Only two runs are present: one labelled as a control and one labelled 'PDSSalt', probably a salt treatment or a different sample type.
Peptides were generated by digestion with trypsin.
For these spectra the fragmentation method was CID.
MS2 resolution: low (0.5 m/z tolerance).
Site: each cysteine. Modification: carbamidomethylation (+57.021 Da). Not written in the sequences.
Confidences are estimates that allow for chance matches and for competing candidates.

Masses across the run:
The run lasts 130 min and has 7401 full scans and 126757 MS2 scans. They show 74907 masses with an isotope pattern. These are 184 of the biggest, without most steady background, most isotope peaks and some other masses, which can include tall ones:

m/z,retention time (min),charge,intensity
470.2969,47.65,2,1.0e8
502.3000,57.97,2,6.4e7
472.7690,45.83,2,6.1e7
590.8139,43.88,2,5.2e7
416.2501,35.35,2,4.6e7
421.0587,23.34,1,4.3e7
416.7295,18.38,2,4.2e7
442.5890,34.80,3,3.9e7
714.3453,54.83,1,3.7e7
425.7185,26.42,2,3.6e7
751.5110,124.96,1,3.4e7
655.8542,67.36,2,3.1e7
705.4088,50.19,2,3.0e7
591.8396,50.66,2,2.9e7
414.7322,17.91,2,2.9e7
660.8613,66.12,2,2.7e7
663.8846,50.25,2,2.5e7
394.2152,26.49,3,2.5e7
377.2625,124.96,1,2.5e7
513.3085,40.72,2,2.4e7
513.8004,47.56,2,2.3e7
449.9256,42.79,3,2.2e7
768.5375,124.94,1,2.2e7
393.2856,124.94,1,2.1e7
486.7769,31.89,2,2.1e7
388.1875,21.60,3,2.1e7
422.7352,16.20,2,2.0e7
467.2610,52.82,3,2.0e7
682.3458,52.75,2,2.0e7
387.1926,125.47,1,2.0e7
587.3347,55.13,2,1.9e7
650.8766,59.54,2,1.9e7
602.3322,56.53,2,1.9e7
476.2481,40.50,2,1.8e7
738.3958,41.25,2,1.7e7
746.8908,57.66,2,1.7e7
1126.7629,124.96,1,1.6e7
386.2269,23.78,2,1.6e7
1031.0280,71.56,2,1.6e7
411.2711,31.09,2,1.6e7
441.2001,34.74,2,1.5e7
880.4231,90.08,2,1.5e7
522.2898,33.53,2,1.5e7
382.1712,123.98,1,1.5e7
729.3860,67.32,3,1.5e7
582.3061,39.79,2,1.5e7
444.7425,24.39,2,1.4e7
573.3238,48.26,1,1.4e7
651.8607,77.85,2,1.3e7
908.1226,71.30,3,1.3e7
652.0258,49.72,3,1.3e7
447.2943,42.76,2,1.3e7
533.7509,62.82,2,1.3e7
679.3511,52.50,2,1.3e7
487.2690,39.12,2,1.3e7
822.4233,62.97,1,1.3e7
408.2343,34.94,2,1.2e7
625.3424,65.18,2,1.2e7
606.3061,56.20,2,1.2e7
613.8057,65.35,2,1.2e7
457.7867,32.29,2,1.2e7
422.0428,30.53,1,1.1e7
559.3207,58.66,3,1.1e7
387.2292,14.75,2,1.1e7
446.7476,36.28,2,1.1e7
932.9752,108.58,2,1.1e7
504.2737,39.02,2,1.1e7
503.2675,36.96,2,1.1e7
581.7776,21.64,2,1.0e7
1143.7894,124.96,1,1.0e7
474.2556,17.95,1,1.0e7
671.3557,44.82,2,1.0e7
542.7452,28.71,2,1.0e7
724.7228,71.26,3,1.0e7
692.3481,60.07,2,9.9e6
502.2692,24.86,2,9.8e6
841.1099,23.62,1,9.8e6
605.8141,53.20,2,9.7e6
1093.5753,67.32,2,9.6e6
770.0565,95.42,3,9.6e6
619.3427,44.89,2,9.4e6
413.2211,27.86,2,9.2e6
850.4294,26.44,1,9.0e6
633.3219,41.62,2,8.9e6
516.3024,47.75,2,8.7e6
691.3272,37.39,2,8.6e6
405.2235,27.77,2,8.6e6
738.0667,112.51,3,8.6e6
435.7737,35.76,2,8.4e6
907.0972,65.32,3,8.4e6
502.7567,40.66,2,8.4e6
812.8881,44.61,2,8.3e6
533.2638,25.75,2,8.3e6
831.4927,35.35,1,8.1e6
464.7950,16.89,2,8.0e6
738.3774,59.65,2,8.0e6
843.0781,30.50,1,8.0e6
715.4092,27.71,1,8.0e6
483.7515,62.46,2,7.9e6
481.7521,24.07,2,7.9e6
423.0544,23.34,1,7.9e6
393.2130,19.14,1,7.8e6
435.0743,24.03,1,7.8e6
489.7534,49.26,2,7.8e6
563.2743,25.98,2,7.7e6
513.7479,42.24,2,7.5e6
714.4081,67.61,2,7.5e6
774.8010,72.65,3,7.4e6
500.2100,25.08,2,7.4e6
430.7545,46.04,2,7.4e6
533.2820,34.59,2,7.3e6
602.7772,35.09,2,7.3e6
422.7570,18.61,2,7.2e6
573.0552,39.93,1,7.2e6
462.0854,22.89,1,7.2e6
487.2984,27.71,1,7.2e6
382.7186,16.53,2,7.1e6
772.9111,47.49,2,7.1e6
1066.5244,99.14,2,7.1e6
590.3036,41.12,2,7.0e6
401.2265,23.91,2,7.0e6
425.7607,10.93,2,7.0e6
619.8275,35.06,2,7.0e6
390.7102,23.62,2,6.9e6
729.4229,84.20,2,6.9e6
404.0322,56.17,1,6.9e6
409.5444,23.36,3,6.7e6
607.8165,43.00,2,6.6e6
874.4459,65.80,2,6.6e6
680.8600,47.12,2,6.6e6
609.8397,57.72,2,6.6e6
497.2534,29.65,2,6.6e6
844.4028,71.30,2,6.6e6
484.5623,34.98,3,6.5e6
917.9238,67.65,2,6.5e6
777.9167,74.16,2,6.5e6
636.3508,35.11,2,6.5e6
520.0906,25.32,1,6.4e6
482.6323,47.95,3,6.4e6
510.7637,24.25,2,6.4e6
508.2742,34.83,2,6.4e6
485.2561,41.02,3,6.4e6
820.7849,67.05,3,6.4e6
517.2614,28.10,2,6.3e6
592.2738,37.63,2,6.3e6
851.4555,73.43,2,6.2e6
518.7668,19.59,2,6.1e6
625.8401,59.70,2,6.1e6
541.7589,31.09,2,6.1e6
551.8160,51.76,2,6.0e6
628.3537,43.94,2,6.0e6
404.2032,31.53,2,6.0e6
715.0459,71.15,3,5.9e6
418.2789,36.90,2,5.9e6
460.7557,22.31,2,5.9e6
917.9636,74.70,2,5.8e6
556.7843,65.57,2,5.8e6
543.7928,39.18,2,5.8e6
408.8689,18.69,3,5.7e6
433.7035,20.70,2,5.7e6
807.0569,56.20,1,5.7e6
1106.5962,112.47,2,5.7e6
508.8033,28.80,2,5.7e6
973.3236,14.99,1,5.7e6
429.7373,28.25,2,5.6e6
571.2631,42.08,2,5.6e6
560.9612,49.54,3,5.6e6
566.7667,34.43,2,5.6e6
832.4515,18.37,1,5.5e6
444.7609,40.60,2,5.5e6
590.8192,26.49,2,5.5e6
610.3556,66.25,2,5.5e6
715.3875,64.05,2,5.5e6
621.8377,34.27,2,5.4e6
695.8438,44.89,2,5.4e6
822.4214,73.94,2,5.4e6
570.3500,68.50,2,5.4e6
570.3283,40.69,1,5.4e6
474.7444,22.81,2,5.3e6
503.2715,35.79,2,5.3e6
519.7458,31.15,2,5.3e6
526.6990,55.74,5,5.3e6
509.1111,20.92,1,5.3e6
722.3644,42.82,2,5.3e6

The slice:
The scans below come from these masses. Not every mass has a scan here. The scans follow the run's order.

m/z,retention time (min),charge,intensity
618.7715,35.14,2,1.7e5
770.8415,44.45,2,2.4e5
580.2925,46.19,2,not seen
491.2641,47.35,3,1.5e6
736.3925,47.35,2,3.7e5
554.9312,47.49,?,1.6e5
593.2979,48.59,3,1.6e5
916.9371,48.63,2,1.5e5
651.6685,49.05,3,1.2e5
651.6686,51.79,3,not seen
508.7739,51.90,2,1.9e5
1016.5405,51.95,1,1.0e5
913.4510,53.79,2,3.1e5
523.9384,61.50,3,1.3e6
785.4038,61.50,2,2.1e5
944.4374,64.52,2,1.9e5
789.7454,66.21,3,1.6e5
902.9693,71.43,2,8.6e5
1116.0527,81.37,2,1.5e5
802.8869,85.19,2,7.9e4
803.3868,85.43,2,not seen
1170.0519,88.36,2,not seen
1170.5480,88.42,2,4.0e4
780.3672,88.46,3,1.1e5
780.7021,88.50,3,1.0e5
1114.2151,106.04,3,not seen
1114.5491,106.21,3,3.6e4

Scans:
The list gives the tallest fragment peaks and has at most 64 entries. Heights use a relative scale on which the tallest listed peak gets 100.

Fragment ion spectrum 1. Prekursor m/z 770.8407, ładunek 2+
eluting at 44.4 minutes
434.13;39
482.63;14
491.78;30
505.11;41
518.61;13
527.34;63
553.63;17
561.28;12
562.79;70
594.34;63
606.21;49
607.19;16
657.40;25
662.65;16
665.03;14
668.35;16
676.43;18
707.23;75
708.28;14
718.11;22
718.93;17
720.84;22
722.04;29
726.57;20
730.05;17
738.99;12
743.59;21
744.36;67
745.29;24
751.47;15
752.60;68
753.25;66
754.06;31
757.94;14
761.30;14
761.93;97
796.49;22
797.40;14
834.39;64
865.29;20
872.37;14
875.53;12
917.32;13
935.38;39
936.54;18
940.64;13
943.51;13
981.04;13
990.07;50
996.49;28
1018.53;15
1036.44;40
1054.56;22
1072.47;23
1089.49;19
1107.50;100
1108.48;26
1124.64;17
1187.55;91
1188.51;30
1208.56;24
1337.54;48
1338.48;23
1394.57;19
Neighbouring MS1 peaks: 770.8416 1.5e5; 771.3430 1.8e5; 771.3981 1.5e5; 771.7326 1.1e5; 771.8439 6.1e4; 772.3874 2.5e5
Candidate: IFGDQDSATTATEGQ
Chance of being right: 99%
Annotated peaks:
434.13  y4
505.11  y5
561.28  b5
606.21  y6
607.19  y6 13C
707.23  y7
708.28  y7 13C
761.30  y8-NH3
761.93  precursor-H2O++
834.39  b8
865.29  y9
917.32  b9-H2O
935.38  b9
936.54  b9 13C
1036.44  b10
1089.49  b11-H2O
1107.50  b11
1108.48  y11
1208.56  b12
1337.54  b13
1338.48  b13 13C
1394.57  b14

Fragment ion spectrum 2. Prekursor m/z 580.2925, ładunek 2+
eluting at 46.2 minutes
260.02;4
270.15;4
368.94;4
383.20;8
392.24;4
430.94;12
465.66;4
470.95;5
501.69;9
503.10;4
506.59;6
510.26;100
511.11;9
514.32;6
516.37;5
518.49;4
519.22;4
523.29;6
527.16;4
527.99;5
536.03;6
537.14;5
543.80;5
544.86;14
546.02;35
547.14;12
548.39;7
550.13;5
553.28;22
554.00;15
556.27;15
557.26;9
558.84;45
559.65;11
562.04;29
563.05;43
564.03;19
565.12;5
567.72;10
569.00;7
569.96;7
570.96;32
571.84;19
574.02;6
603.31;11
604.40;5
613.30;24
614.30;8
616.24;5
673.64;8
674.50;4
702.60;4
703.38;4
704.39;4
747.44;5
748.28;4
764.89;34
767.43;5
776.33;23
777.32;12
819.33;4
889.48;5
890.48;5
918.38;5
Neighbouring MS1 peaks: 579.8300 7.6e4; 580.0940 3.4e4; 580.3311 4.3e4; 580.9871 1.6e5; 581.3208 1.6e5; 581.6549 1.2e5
Candidate: not identified

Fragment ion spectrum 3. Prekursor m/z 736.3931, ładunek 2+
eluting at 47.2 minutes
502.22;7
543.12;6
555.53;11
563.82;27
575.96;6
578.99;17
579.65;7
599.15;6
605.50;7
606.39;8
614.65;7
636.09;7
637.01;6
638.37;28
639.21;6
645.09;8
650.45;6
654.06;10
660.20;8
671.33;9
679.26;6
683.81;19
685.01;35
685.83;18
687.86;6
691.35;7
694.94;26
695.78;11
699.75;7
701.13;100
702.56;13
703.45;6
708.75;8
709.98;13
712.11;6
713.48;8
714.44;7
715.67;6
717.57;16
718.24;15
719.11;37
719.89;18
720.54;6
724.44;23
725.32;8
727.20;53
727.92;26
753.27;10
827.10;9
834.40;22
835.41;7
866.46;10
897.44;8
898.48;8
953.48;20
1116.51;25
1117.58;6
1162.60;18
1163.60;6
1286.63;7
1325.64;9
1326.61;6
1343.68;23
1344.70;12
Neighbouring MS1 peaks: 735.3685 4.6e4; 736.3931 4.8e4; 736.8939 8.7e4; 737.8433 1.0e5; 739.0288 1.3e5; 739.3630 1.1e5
Candidate: KGGLYSLDVASAYK
Chance of being right: 99%
Annotated peaks:
502.22  b5-NH3
606.39  b6
638.37  y6
639.21  y6 13C
727.20  precursor-H2O++
753.27  y7
834.40  b8
835.41  b8 13C
866.46  y8
953.48  y9
1116.51  y10
1117.58  y10 13C
1162.60  b12
1163.60  b12 13C
1286.63  y12
1325.64  b13
1343.68  y13
1344.70  y13 13C

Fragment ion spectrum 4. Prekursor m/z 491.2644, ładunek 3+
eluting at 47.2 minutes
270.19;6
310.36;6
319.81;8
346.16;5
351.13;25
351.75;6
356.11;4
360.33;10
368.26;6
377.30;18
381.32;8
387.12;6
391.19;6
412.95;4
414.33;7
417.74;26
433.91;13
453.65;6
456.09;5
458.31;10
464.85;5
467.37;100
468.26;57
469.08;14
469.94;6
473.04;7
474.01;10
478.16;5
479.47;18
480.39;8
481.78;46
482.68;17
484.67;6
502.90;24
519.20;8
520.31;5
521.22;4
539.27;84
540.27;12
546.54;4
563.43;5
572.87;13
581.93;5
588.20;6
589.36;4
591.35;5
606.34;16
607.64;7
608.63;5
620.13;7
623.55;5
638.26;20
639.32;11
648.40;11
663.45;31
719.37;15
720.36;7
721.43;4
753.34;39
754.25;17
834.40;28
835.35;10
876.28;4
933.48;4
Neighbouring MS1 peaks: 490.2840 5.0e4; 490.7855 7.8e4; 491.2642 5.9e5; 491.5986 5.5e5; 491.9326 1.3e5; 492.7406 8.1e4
Same neutral mass as scan 3, at another charge and at about the same time. Recurring here: scan 3's b6, b8, y6 and y7.
Candidate: KGGLYSLDVASAYK
Chance of being right: 99%
Annotated peaks:
351.13  b7-H2O++
356.11  b4
360.33  b7++
377.30  y7++
381.32  y3
417.74  b8++
433.91  y8++
458.31  b9-H2O++
467.37  b9++
468.26  y4
469.08  y4 13C
502.90  b10++
519.20  b5
539.27  y5
540.27  y5 13C
572.87  b12-H2O++
581.93  b12++
606.34  b6
638.26  y6
663.45  b13++
719.37  b7
720.36  b7 13C
753.34  y7
754.25  y7 13C
834.40  b8
835.35  b8 13C
933.48  b9

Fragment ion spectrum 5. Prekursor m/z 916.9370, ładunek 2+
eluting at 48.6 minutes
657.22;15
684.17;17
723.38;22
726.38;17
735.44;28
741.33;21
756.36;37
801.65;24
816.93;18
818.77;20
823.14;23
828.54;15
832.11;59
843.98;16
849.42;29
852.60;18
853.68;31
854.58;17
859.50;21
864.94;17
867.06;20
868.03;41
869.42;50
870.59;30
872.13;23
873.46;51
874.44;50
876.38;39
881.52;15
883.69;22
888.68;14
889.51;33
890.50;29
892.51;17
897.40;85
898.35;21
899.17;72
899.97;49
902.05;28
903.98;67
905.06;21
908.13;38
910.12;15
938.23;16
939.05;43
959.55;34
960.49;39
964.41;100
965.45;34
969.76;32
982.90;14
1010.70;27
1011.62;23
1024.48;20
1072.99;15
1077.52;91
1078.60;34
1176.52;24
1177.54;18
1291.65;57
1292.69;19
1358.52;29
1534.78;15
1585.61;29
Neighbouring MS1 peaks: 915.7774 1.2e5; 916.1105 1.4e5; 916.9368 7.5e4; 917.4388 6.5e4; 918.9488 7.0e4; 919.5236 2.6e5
Candidate: AVQDGADVIDCDVQVTK
Chance of being right: 99%
Annotated peaks:
657.22  b7
756.36  b8
832.11  y15++
849.42  y7
869.42  b9
870.59  b9 13C
881.52  y16++
908.13  precursor-H2O++
964.41  y8
965.45  y8 13C
1077.52  y9
1078.60  y9 13C
1176.52  y10
1177.54  y10 13C
1291.65  y11
1292.69  y11 13C
1358.52  b13
1534.78  y14
1585.61  b15

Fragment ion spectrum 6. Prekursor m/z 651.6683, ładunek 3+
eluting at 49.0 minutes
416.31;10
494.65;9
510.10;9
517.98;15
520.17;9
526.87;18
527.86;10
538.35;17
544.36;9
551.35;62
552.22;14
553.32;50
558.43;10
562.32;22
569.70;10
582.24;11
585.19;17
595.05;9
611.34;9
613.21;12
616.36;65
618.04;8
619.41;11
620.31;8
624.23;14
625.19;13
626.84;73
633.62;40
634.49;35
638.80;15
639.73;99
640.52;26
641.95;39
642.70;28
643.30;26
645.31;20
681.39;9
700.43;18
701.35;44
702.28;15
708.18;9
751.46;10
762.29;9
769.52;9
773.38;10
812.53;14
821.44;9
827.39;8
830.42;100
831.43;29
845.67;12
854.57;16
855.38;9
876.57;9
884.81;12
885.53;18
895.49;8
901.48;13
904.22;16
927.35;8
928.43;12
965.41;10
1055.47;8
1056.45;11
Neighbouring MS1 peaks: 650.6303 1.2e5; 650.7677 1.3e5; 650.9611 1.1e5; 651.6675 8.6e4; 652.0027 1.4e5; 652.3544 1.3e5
Candidate: AIDAAHVEASSAEN(deam)GIGLVK
Chance of being right: 95%
Annotated peaks:
416.31  y4
526.87  b11++
538.35  y11++
553.32  b12-H2O++
562.32  b12++
626.84  b13++
701.35  y7
702.28  y7 13C
769.52  b16++
827.39  y17++
830.42  y8
831.43  y8 13C
854.57  b18++
901.48  y9
904.22  b19++
965.41  b10

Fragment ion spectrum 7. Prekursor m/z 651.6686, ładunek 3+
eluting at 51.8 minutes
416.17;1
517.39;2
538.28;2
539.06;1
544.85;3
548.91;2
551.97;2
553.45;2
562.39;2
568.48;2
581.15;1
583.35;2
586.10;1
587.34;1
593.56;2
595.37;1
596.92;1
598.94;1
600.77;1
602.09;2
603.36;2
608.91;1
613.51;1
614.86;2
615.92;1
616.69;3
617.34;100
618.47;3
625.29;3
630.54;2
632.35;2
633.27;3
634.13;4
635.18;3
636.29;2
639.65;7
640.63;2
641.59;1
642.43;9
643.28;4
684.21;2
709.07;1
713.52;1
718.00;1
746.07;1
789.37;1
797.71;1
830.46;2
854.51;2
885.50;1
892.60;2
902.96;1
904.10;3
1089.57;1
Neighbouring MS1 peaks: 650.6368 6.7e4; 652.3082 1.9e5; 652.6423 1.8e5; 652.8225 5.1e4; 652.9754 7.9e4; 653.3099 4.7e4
Candidate: AIDAAHVEASSAEN(deam)GIGLVK
Chance of being right: 40%
Annotated peaks:
553.45  b12-H2O++
904.10  b19++

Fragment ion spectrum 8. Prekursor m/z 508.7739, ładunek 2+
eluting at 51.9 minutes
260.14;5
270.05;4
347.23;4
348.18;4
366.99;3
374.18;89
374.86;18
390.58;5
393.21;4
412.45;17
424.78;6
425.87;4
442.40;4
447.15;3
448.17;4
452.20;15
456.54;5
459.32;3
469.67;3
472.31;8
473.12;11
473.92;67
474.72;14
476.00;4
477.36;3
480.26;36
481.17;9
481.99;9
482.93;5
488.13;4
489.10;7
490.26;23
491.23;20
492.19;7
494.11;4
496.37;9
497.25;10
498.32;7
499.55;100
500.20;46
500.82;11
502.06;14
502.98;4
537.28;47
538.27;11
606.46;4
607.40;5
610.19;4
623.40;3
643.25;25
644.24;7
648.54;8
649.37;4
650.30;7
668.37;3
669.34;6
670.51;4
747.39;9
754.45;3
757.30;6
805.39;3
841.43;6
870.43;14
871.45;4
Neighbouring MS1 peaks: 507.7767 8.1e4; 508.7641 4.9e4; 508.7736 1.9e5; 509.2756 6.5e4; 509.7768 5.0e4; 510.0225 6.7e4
Candidate: (pyro)-QGTPLYNIK
Chance of being right: 99%
Annotated peaks:
260.14  y2
270.05  b3
374.18  y3
452.20  a5
480.26  b5
481.17  b5 13C
499.55  precursor-H2O++
537.28  y4
538.27  y4 13C
643.25  b6
644.24  b6 13C
650.30  y5
747.39  y6
757.30  b7
870.43  b8
871.45  b8 13C

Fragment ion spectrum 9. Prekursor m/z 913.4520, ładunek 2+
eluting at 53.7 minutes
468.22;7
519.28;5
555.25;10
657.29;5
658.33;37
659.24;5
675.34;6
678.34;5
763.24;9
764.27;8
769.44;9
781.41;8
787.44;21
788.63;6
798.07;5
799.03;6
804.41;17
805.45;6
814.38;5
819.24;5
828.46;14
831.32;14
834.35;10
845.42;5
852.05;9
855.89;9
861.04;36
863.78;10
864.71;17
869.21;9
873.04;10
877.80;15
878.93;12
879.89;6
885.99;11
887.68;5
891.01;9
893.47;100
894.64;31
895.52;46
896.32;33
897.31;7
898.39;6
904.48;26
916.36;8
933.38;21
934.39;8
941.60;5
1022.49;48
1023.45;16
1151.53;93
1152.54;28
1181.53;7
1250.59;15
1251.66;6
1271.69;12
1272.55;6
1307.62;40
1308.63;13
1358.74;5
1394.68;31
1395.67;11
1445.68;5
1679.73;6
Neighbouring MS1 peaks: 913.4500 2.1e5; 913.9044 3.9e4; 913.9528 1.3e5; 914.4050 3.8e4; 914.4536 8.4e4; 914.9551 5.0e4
Candidate: VANFSGVEEPQLSSAYK
Chance of being right: 99%
Annotated peaks:
468.22  y4
519.28  b5
555.25  y5
657.29  b7-H2O
658.33  b7-NH3
659.24  b7-NH3 13C
675.34  b7
787.44  b8-NH3
788.63  b8-NH3 13C
804.41  b8
805.45  b8 13C
828.46  y15++
863.78  y16++
893.47  y8
894.64  y8 13C
904.48  precursor-H2O++
916.36  b9-NH3
933.38  b9
934.39  b9 13C
1022.49  y9
1023.45  y9 13C
1151.53  y10
1152.54  y10 13C
1250.59  y11
1251.66  y11 13C
1271.69  b12
1272.55  b12 13C
1307.62  y12
1308.63  y12 13C
1358.74  b13
1394.68  y13
1395.67  y13 13C
1445.68  b14
1679.73  b16

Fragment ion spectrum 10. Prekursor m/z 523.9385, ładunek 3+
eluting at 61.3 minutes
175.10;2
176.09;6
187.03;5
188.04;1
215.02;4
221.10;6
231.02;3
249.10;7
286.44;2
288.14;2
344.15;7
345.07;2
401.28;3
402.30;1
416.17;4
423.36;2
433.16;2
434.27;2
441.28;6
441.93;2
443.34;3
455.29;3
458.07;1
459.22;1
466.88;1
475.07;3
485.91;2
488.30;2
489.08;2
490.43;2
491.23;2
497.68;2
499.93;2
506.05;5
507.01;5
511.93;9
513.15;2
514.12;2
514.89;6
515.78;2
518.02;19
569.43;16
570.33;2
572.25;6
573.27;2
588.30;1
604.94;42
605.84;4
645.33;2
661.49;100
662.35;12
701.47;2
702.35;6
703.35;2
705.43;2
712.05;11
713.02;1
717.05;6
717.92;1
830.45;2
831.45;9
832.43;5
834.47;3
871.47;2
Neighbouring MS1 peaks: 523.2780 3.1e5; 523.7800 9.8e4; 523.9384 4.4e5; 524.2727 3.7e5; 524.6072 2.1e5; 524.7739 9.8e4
Candidate: FTIADLSHLPNADR
Chance of being right: 99%
Annotated peaks:
221.10  a2
231.02  b2-H2O
249.10  b2
443.34  b8++
455.29  y8++
511.93  y9++
518.02  precursor-H2O+++
569.43  y10++
572.25  y5
573.27  y5 13C
604.94  y11++
661.49  y12++
712.05  y13++

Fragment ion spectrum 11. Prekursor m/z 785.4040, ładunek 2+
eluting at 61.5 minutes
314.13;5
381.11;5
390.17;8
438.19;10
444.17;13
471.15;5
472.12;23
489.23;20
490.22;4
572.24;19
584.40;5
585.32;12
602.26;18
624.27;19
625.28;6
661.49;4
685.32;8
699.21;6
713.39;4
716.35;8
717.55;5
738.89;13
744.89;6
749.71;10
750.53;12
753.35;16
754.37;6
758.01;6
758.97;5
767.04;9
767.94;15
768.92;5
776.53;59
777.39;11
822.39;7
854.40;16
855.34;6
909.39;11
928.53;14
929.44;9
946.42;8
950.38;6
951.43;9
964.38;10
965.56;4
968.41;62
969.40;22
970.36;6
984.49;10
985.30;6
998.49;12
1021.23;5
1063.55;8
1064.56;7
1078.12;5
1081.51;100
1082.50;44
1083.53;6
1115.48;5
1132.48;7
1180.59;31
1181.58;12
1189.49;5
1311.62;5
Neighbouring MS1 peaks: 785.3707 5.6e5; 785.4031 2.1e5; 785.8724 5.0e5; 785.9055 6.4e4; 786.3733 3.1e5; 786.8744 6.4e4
Candidate: FTIADLSHLPNADR
Chance of being right: 70%
Competing matches: CFM(ox)LSAEILQITK - 10%
Different peptides fit this precursor.
Annotated peaks for the leading candidate:
572.24  y5
685.32  y6
776.53  precursor-H2O++
822.39  y7
909.39  y8
998.49  b9

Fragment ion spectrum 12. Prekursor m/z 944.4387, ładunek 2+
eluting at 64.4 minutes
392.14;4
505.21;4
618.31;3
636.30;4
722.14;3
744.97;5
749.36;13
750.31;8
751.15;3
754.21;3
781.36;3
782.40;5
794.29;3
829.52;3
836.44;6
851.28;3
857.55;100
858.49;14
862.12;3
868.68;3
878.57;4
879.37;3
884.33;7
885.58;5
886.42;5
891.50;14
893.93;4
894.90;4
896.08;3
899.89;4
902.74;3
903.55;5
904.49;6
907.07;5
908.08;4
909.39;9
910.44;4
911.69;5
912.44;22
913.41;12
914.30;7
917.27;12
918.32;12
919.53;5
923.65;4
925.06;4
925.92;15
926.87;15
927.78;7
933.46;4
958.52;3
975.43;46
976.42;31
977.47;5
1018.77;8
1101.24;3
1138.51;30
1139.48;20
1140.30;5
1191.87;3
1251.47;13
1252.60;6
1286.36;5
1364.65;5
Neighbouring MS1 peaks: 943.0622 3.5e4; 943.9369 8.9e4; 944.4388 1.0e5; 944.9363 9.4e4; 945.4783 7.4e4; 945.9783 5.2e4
Candidate: MPYMLLYPNTSDAGGEK picked at isotope +1
Chance of being right: 90%
Annotated peaks:
392.14  b3
505.21  b4-H2O
618.31  b5-H2O
636.30  b5
749.36  b6
750.31  b6 13C
912.44  b7
913.41  b7 13C
975.43  y10
976.42  y10 13C
1138.51  y11
1139.48  y11 13C
1251.47  y12
1252.60  y12 13C
1364.65  y13

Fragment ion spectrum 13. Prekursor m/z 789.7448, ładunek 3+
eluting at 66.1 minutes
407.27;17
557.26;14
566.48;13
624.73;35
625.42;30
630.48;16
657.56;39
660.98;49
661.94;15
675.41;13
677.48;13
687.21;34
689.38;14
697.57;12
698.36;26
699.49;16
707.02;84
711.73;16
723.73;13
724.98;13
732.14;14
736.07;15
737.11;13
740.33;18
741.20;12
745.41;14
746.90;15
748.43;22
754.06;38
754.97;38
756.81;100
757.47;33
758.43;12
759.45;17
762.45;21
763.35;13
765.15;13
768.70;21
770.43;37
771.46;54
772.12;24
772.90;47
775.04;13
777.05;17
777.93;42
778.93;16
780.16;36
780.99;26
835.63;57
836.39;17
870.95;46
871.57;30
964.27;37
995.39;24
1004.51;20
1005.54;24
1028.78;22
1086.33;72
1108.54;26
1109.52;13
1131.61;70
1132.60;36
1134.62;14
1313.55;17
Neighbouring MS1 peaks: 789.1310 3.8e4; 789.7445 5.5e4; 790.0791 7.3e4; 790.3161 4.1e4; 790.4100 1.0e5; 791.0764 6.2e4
Candidate: VPDEWAPAEIKPYTPGENLLK
Chance of being right: 99%
Annotated peaks:
566.48  y10++
630.48  y11++
687.21  y12++
698.36  b6
699.49  b6 13C
756.81  y20+++
770.43  y7
835.63  y15++
870.95  y16++
871.57  y8
964.27  y17++
995.39  b9
1028.78  y18++
1086.33  y19++
1108.54  b10
1109.52  b10 13C
1131.61  y10
1132.60  y10 13C
1134.62  y20++

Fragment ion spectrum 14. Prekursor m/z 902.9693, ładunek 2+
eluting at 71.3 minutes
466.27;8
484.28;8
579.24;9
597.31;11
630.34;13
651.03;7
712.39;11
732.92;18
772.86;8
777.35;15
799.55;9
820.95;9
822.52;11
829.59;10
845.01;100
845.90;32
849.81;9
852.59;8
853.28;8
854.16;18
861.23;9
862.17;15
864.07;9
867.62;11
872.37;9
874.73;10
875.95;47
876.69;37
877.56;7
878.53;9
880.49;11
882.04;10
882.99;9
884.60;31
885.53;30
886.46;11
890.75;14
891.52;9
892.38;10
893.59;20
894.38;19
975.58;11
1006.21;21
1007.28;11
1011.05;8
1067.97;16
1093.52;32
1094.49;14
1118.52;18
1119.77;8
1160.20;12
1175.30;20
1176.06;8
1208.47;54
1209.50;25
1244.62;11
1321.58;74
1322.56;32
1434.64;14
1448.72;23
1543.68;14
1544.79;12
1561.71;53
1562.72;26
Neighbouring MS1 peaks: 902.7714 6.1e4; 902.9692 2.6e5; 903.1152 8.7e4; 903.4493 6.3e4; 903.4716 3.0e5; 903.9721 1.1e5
Candidate: LGSLILDSNDFSGEIPK
Chance of being right: 99%
Annotated peaks:
466.27  b5-H2O
484.28  b5
579.24  b6-H2O
597.31  b6
630.34  y6
712.39  b7
777.35  y7
799.55  b8
892.38  y8
1093.52  y10
1094.49  y10 13C
1208.47  y11
1209.50  y11 13C
1244.62  b12-H2O
1321.58  y12
1322.56  y12 13C
1434.64  y13
1448.72  b14
1543.68  b15-H2O
1544.79  b15-H2O 13C
1561.71  b15
1562.72  b15 13C

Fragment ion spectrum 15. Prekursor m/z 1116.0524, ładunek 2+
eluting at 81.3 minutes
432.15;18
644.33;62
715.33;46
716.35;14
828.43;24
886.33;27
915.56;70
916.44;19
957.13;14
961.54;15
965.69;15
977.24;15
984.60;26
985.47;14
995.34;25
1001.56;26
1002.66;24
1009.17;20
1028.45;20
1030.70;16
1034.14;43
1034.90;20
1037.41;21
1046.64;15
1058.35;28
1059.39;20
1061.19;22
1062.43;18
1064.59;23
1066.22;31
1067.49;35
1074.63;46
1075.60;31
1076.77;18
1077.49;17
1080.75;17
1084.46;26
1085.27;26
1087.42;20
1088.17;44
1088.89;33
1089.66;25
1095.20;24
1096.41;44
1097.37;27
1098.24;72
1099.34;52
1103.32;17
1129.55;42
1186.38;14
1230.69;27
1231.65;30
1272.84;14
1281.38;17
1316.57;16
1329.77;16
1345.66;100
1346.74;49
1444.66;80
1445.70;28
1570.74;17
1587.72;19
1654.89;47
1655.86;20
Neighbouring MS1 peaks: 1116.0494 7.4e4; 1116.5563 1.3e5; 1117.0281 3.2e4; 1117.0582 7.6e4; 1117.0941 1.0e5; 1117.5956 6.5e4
Candidate: LEEDGDNIDTTLSLALVDAAR
Chance of being right: 99%
Annotated peaks:
432.15  y4
644.33  y6
715.33  y7
716.35  y7 13C
828.43  y8
886.33  b8
915.56  y9
916.44  y9 13C
1028.45  y10
1084.46  b10-H2O
1129.55  y11
1186.38  b11-NH3
1230.69  y12
1316.57  b12
1345.66  y13
1346.74  y13 13C
1570.74  b15-NH3
1587.72  b15

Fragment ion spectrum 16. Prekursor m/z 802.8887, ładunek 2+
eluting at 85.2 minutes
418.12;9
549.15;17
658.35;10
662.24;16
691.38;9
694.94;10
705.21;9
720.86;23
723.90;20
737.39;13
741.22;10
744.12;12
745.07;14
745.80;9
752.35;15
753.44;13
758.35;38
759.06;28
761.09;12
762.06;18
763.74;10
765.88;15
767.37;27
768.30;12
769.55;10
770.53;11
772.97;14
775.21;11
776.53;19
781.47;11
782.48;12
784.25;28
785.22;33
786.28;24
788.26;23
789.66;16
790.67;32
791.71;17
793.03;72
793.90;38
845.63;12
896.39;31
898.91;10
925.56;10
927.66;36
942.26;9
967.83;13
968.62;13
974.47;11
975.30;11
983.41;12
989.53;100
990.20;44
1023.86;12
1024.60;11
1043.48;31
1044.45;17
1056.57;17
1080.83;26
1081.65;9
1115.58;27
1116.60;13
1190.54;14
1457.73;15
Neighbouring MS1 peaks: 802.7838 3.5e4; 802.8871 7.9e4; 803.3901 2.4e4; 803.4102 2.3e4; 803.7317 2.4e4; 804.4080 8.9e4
Candidate: IGDEFFSFIIECK
Chance of being right: 90%
Annotated peaks:
418.12  y3-H2O
549.15  y4
662.24  y5
691.38  b6-H2O
896.39  y7
1043.48  y8
1044.45  y8 13C
1056.57  b9
1190.54  y9

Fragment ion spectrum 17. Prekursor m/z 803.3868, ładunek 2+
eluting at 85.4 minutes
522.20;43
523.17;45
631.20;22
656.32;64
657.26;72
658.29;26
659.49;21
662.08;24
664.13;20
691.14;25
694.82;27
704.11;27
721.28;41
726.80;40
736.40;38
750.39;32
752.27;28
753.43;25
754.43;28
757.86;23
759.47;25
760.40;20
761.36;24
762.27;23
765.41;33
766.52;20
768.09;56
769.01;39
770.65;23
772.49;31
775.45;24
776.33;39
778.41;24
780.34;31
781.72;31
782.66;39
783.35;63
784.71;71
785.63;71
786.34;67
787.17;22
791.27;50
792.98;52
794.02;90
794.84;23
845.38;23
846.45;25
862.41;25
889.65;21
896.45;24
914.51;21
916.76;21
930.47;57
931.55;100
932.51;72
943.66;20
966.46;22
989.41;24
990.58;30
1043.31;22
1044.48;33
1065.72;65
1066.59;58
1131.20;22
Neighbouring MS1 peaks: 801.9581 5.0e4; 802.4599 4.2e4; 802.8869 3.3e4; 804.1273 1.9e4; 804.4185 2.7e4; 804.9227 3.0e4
Candidate: unassigned

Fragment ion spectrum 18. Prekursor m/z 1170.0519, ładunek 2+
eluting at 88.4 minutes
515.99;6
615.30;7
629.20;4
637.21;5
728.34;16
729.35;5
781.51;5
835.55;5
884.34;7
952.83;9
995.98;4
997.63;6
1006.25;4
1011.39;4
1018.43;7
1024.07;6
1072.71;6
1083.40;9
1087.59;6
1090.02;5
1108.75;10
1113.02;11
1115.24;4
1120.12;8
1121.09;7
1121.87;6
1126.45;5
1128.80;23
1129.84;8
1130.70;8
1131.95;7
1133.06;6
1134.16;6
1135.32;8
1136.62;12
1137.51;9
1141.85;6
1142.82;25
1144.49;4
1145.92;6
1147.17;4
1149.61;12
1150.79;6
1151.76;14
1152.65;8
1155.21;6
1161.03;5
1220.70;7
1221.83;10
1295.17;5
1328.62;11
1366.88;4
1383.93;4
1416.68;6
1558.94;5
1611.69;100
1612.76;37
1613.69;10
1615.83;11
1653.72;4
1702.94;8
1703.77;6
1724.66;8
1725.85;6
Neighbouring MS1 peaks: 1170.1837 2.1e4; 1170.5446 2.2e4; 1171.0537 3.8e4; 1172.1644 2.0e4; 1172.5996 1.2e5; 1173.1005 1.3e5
Candidate: WVDDVIPDAPYAITEDFMNK
Chance of being right: 90%
Annotated peaks:
615.30  b5
637.21  y5-NH3
728.34  b6
729.35  b6 13C
884.34  y7
1011.39  b9
1161.03  precursor-H2O++
1328.62  y11
1611.69  y14
1612.76  y14 13C
1724.66  y15
1725.85  y15 13C

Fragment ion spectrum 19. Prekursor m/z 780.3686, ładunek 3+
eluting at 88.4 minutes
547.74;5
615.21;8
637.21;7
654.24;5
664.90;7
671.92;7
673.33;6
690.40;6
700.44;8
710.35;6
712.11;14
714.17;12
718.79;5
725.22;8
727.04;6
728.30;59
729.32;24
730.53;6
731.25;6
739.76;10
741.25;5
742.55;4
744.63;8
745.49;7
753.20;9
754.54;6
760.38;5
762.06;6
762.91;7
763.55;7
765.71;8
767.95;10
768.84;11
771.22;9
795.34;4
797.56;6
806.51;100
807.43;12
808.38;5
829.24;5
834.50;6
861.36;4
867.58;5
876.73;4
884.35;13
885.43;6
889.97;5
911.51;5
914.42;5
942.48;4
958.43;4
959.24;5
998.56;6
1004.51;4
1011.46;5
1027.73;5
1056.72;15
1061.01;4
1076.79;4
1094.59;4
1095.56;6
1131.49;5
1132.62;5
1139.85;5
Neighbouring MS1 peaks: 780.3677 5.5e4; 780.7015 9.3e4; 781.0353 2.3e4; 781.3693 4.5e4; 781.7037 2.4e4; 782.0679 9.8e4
The same neutral mass as scan 18, at another charge and at about the same time. The peaks in common include scan 18's b5, b9 and y7.
Candidate: WVDDVIPDAPYAITEDFMNK
Chance of being right: 90%
Annotated peaks:
615.21  b5
654.24  y5
728.30  b6 or b13++
806.51  y14++
884.35  y7
885.43  y7 13C
1011.46  b9

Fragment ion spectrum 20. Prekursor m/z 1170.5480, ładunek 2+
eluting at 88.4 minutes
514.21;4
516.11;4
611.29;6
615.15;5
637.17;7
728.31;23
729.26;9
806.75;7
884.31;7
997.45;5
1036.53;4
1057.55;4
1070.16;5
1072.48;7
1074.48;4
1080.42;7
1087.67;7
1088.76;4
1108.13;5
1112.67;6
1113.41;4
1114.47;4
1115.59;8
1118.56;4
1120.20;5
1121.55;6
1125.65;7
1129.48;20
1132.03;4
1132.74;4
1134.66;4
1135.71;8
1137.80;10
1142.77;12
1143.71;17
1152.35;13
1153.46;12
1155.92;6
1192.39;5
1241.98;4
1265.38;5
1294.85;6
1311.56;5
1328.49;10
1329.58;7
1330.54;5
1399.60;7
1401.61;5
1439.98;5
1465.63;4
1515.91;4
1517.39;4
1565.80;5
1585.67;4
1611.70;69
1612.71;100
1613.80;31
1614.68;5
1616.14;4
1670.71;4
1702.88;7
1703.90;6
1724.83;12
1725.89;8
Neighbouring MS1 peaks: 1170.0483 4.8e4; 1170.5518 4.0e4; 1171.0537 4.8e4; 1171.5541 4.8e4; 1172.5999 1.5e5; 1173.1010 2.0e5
Candidate: WVDDVIPDAPYAITEDFMNK picked at isotope +1
Chance of being right: 80%
Annotated peaks:
516.11  b4
615.15  b5
637.17  y5-NH3
728.31  b6
729.26  b6 13C
884.31  y7
997.45  y8
1311.56  y11-NH3
1328.49  y11
1329.58  y11 13C
1399.60  y12
1611.70  y14
1724.83  y15
1725.89  y15 13C

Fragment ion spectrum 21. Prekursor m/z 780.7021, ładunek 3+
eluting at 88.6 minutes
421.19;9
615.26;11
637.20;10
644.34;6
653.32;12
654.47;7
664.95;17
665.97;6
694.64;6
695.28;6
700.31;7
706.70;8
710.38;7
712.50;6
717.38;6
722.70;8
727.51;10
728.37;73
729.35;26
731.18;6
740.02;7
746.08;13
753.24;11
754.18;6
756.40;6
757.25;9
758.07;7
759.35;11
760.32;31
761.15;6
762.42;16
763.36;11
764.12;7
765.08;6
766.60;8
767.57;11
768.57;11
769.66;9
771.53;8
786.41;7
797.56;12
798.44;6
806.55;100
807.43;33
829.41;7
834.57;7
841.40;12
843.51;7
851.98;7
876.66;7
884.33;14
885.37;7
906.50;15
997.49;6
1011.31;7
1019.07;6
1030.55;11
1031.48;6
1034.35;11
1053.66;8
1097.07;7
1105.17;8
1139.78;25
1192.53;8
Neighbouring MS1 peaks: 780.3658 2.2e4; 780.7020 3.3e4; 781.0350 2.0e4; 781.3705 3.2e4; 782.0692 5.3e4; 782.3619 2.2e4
Candidate: WVDDVIPDAPYAITEDFMNK picked at isotope +1
Chance of being right: 90%
Annotated peaks:
615.26  b5
637.20  y5-NH3
664.95  y11++
710.38  b6-H2O
728.37  b6 or b13++
797.56  y14-H2O++ or a7
806.55  y14++
843.51  b15++
884.33  y7
885.37  y7 13C
997.49  y8
1097.07  b19++

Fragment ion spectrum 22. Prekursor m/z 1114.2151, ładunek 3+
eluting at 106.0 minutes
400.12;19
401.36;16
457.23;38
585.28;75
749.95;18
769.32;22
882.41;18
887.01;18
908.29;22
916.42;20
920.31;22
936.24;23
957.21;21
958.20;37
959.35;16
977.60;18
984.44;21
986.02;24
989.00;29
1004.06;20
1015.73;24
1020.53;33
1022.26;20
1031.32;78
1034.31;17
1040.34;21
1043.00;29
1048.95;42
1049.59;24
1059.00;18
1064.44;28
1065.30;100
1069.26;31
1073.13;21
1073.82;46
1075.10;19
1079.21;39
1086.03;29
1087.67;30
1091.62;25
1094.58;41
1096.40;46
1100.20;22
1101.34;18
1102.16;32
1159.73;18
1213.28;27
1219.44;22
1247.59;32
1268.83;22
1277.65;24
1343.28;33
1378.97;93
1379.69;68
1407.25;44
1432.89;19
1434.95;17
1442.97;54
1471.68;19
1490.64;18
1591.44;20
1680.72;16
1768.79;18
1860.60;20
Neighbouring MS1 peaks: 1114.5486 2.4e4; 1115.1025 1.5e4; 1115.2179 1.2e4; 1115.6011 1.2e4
Candidate: QIGDEEIDENALEQALSAAVTCTILAGAGPQR
Chance of being right: 90%
Annotated peaks:
400.12  y3
457.23  y4
585.28  y6
769.32  y8
882.41  y9 or b8-H2O
1048.95  b20++
1064.44  y21++
1277.65  b24-H2O++
1343.28  b25++
1378.97  b26++
1407.25  b27++
1442.97  b28++
1471.68  b29++
1768.79  b16

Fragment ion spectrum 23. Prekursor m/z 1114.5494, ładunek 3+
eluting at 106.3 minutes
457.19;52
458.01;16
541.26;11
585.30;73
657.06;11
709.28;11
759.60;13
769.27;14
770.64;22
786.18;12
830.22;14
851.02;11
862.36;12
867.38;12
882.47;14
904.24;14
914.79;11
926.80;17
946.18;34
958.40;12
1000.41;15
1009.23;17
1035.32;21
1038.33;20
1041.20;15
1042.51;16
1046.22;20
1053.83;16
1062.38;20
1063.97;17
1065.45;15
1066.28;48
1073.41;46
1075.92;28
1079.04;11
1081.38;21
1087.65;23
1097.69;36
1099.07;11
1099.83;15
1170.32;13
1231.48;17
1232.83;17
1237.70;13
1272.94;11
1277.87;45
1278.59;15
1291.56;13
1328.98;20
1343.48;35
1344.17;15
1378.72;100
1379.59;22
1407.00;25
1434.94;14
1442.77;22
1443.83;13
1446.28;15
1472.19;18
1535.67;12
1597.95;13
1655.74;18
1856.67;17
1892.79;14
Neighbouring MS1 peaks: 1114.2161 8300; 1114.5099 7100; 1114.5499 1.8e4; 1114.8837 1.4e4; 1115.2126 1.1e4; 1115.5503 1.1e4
Candidate: QIGDEEIDENALEQALSAAVTCTILAGAGPQR picked at isotope +1
Chance of being right: 90%
Annotated peaks:
457.19  y4
458.01  y4 13C
585.30  y6
769.27  y8
882.47  y9
1063.97  y21++
1099.83  y22++ or b21++
1277.87  b24-H2O++
1278.59  y25++
1343.48  y13 or b25++
1378.72  b26++
1407.00  b27++
1442.77  b28++
1597.95  y31-H2O++
1655.74  b15

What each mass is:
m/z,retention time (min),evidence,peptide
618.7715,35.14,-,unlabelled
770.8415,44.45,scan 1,IFGDQDSATTATEGQ
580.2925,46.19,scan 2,unlabelled
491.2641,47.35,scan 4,KGGLYSLDVASAYK
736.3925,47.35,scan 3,KGGLYSLDVASAYK
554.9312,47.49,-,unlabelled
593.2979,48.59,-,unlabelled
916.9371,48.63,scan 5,AVQDGADVIDCDVQVTK
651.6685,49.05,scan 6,AIDAAHVEASSAEN(deam)GIGLVK
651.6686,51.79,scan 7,AIDAAHVEASSAEN(deam)GIGLVK (only a guess)
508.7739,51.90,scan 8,(pyro)-QGTPLYNIK
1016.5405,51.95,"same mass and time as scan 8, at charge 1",(pyro)-QGTPLYNIK
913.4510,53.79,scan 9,VANFSGVEEPQLSSAYK
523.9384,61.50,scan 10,FTIADLSHLPNADR
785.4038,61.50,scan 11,FTIADLSHLPNADR (uncertain)
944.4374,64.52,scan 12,MPYMLLYPNTSDAGGEK picked at isotope +1
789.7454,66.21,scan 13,VPDEWAPAEIKPYTPGENLLK
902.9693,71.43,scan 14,LGSLILDSNDFSGEIPK
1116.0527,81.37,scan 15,LEEDGDNIDTTLSLALVDAAR
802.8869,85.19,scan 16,IGDEFFSFIIECK
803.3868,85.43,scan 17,unlabelled
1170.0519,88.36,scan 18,WVDDVIPDAPYAITEDFMNK
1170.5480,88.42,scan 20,WVDDVIPDAPYAITEDFMNK picked at isotope +1 (uncertain)
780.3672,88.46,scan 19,WVDDVIPDAPYAITEDFMNK
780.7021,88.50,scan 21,WVDDVIPDAPYAITEDFMNK picked at isotope +1
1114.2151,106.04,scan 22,QIGDEEIDENALEQALSAAVTCTILAGAGPQR
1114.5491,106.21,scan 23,QIGDEEIDENALEQALSAAVTCTILAGAGPQR picked at isotope +1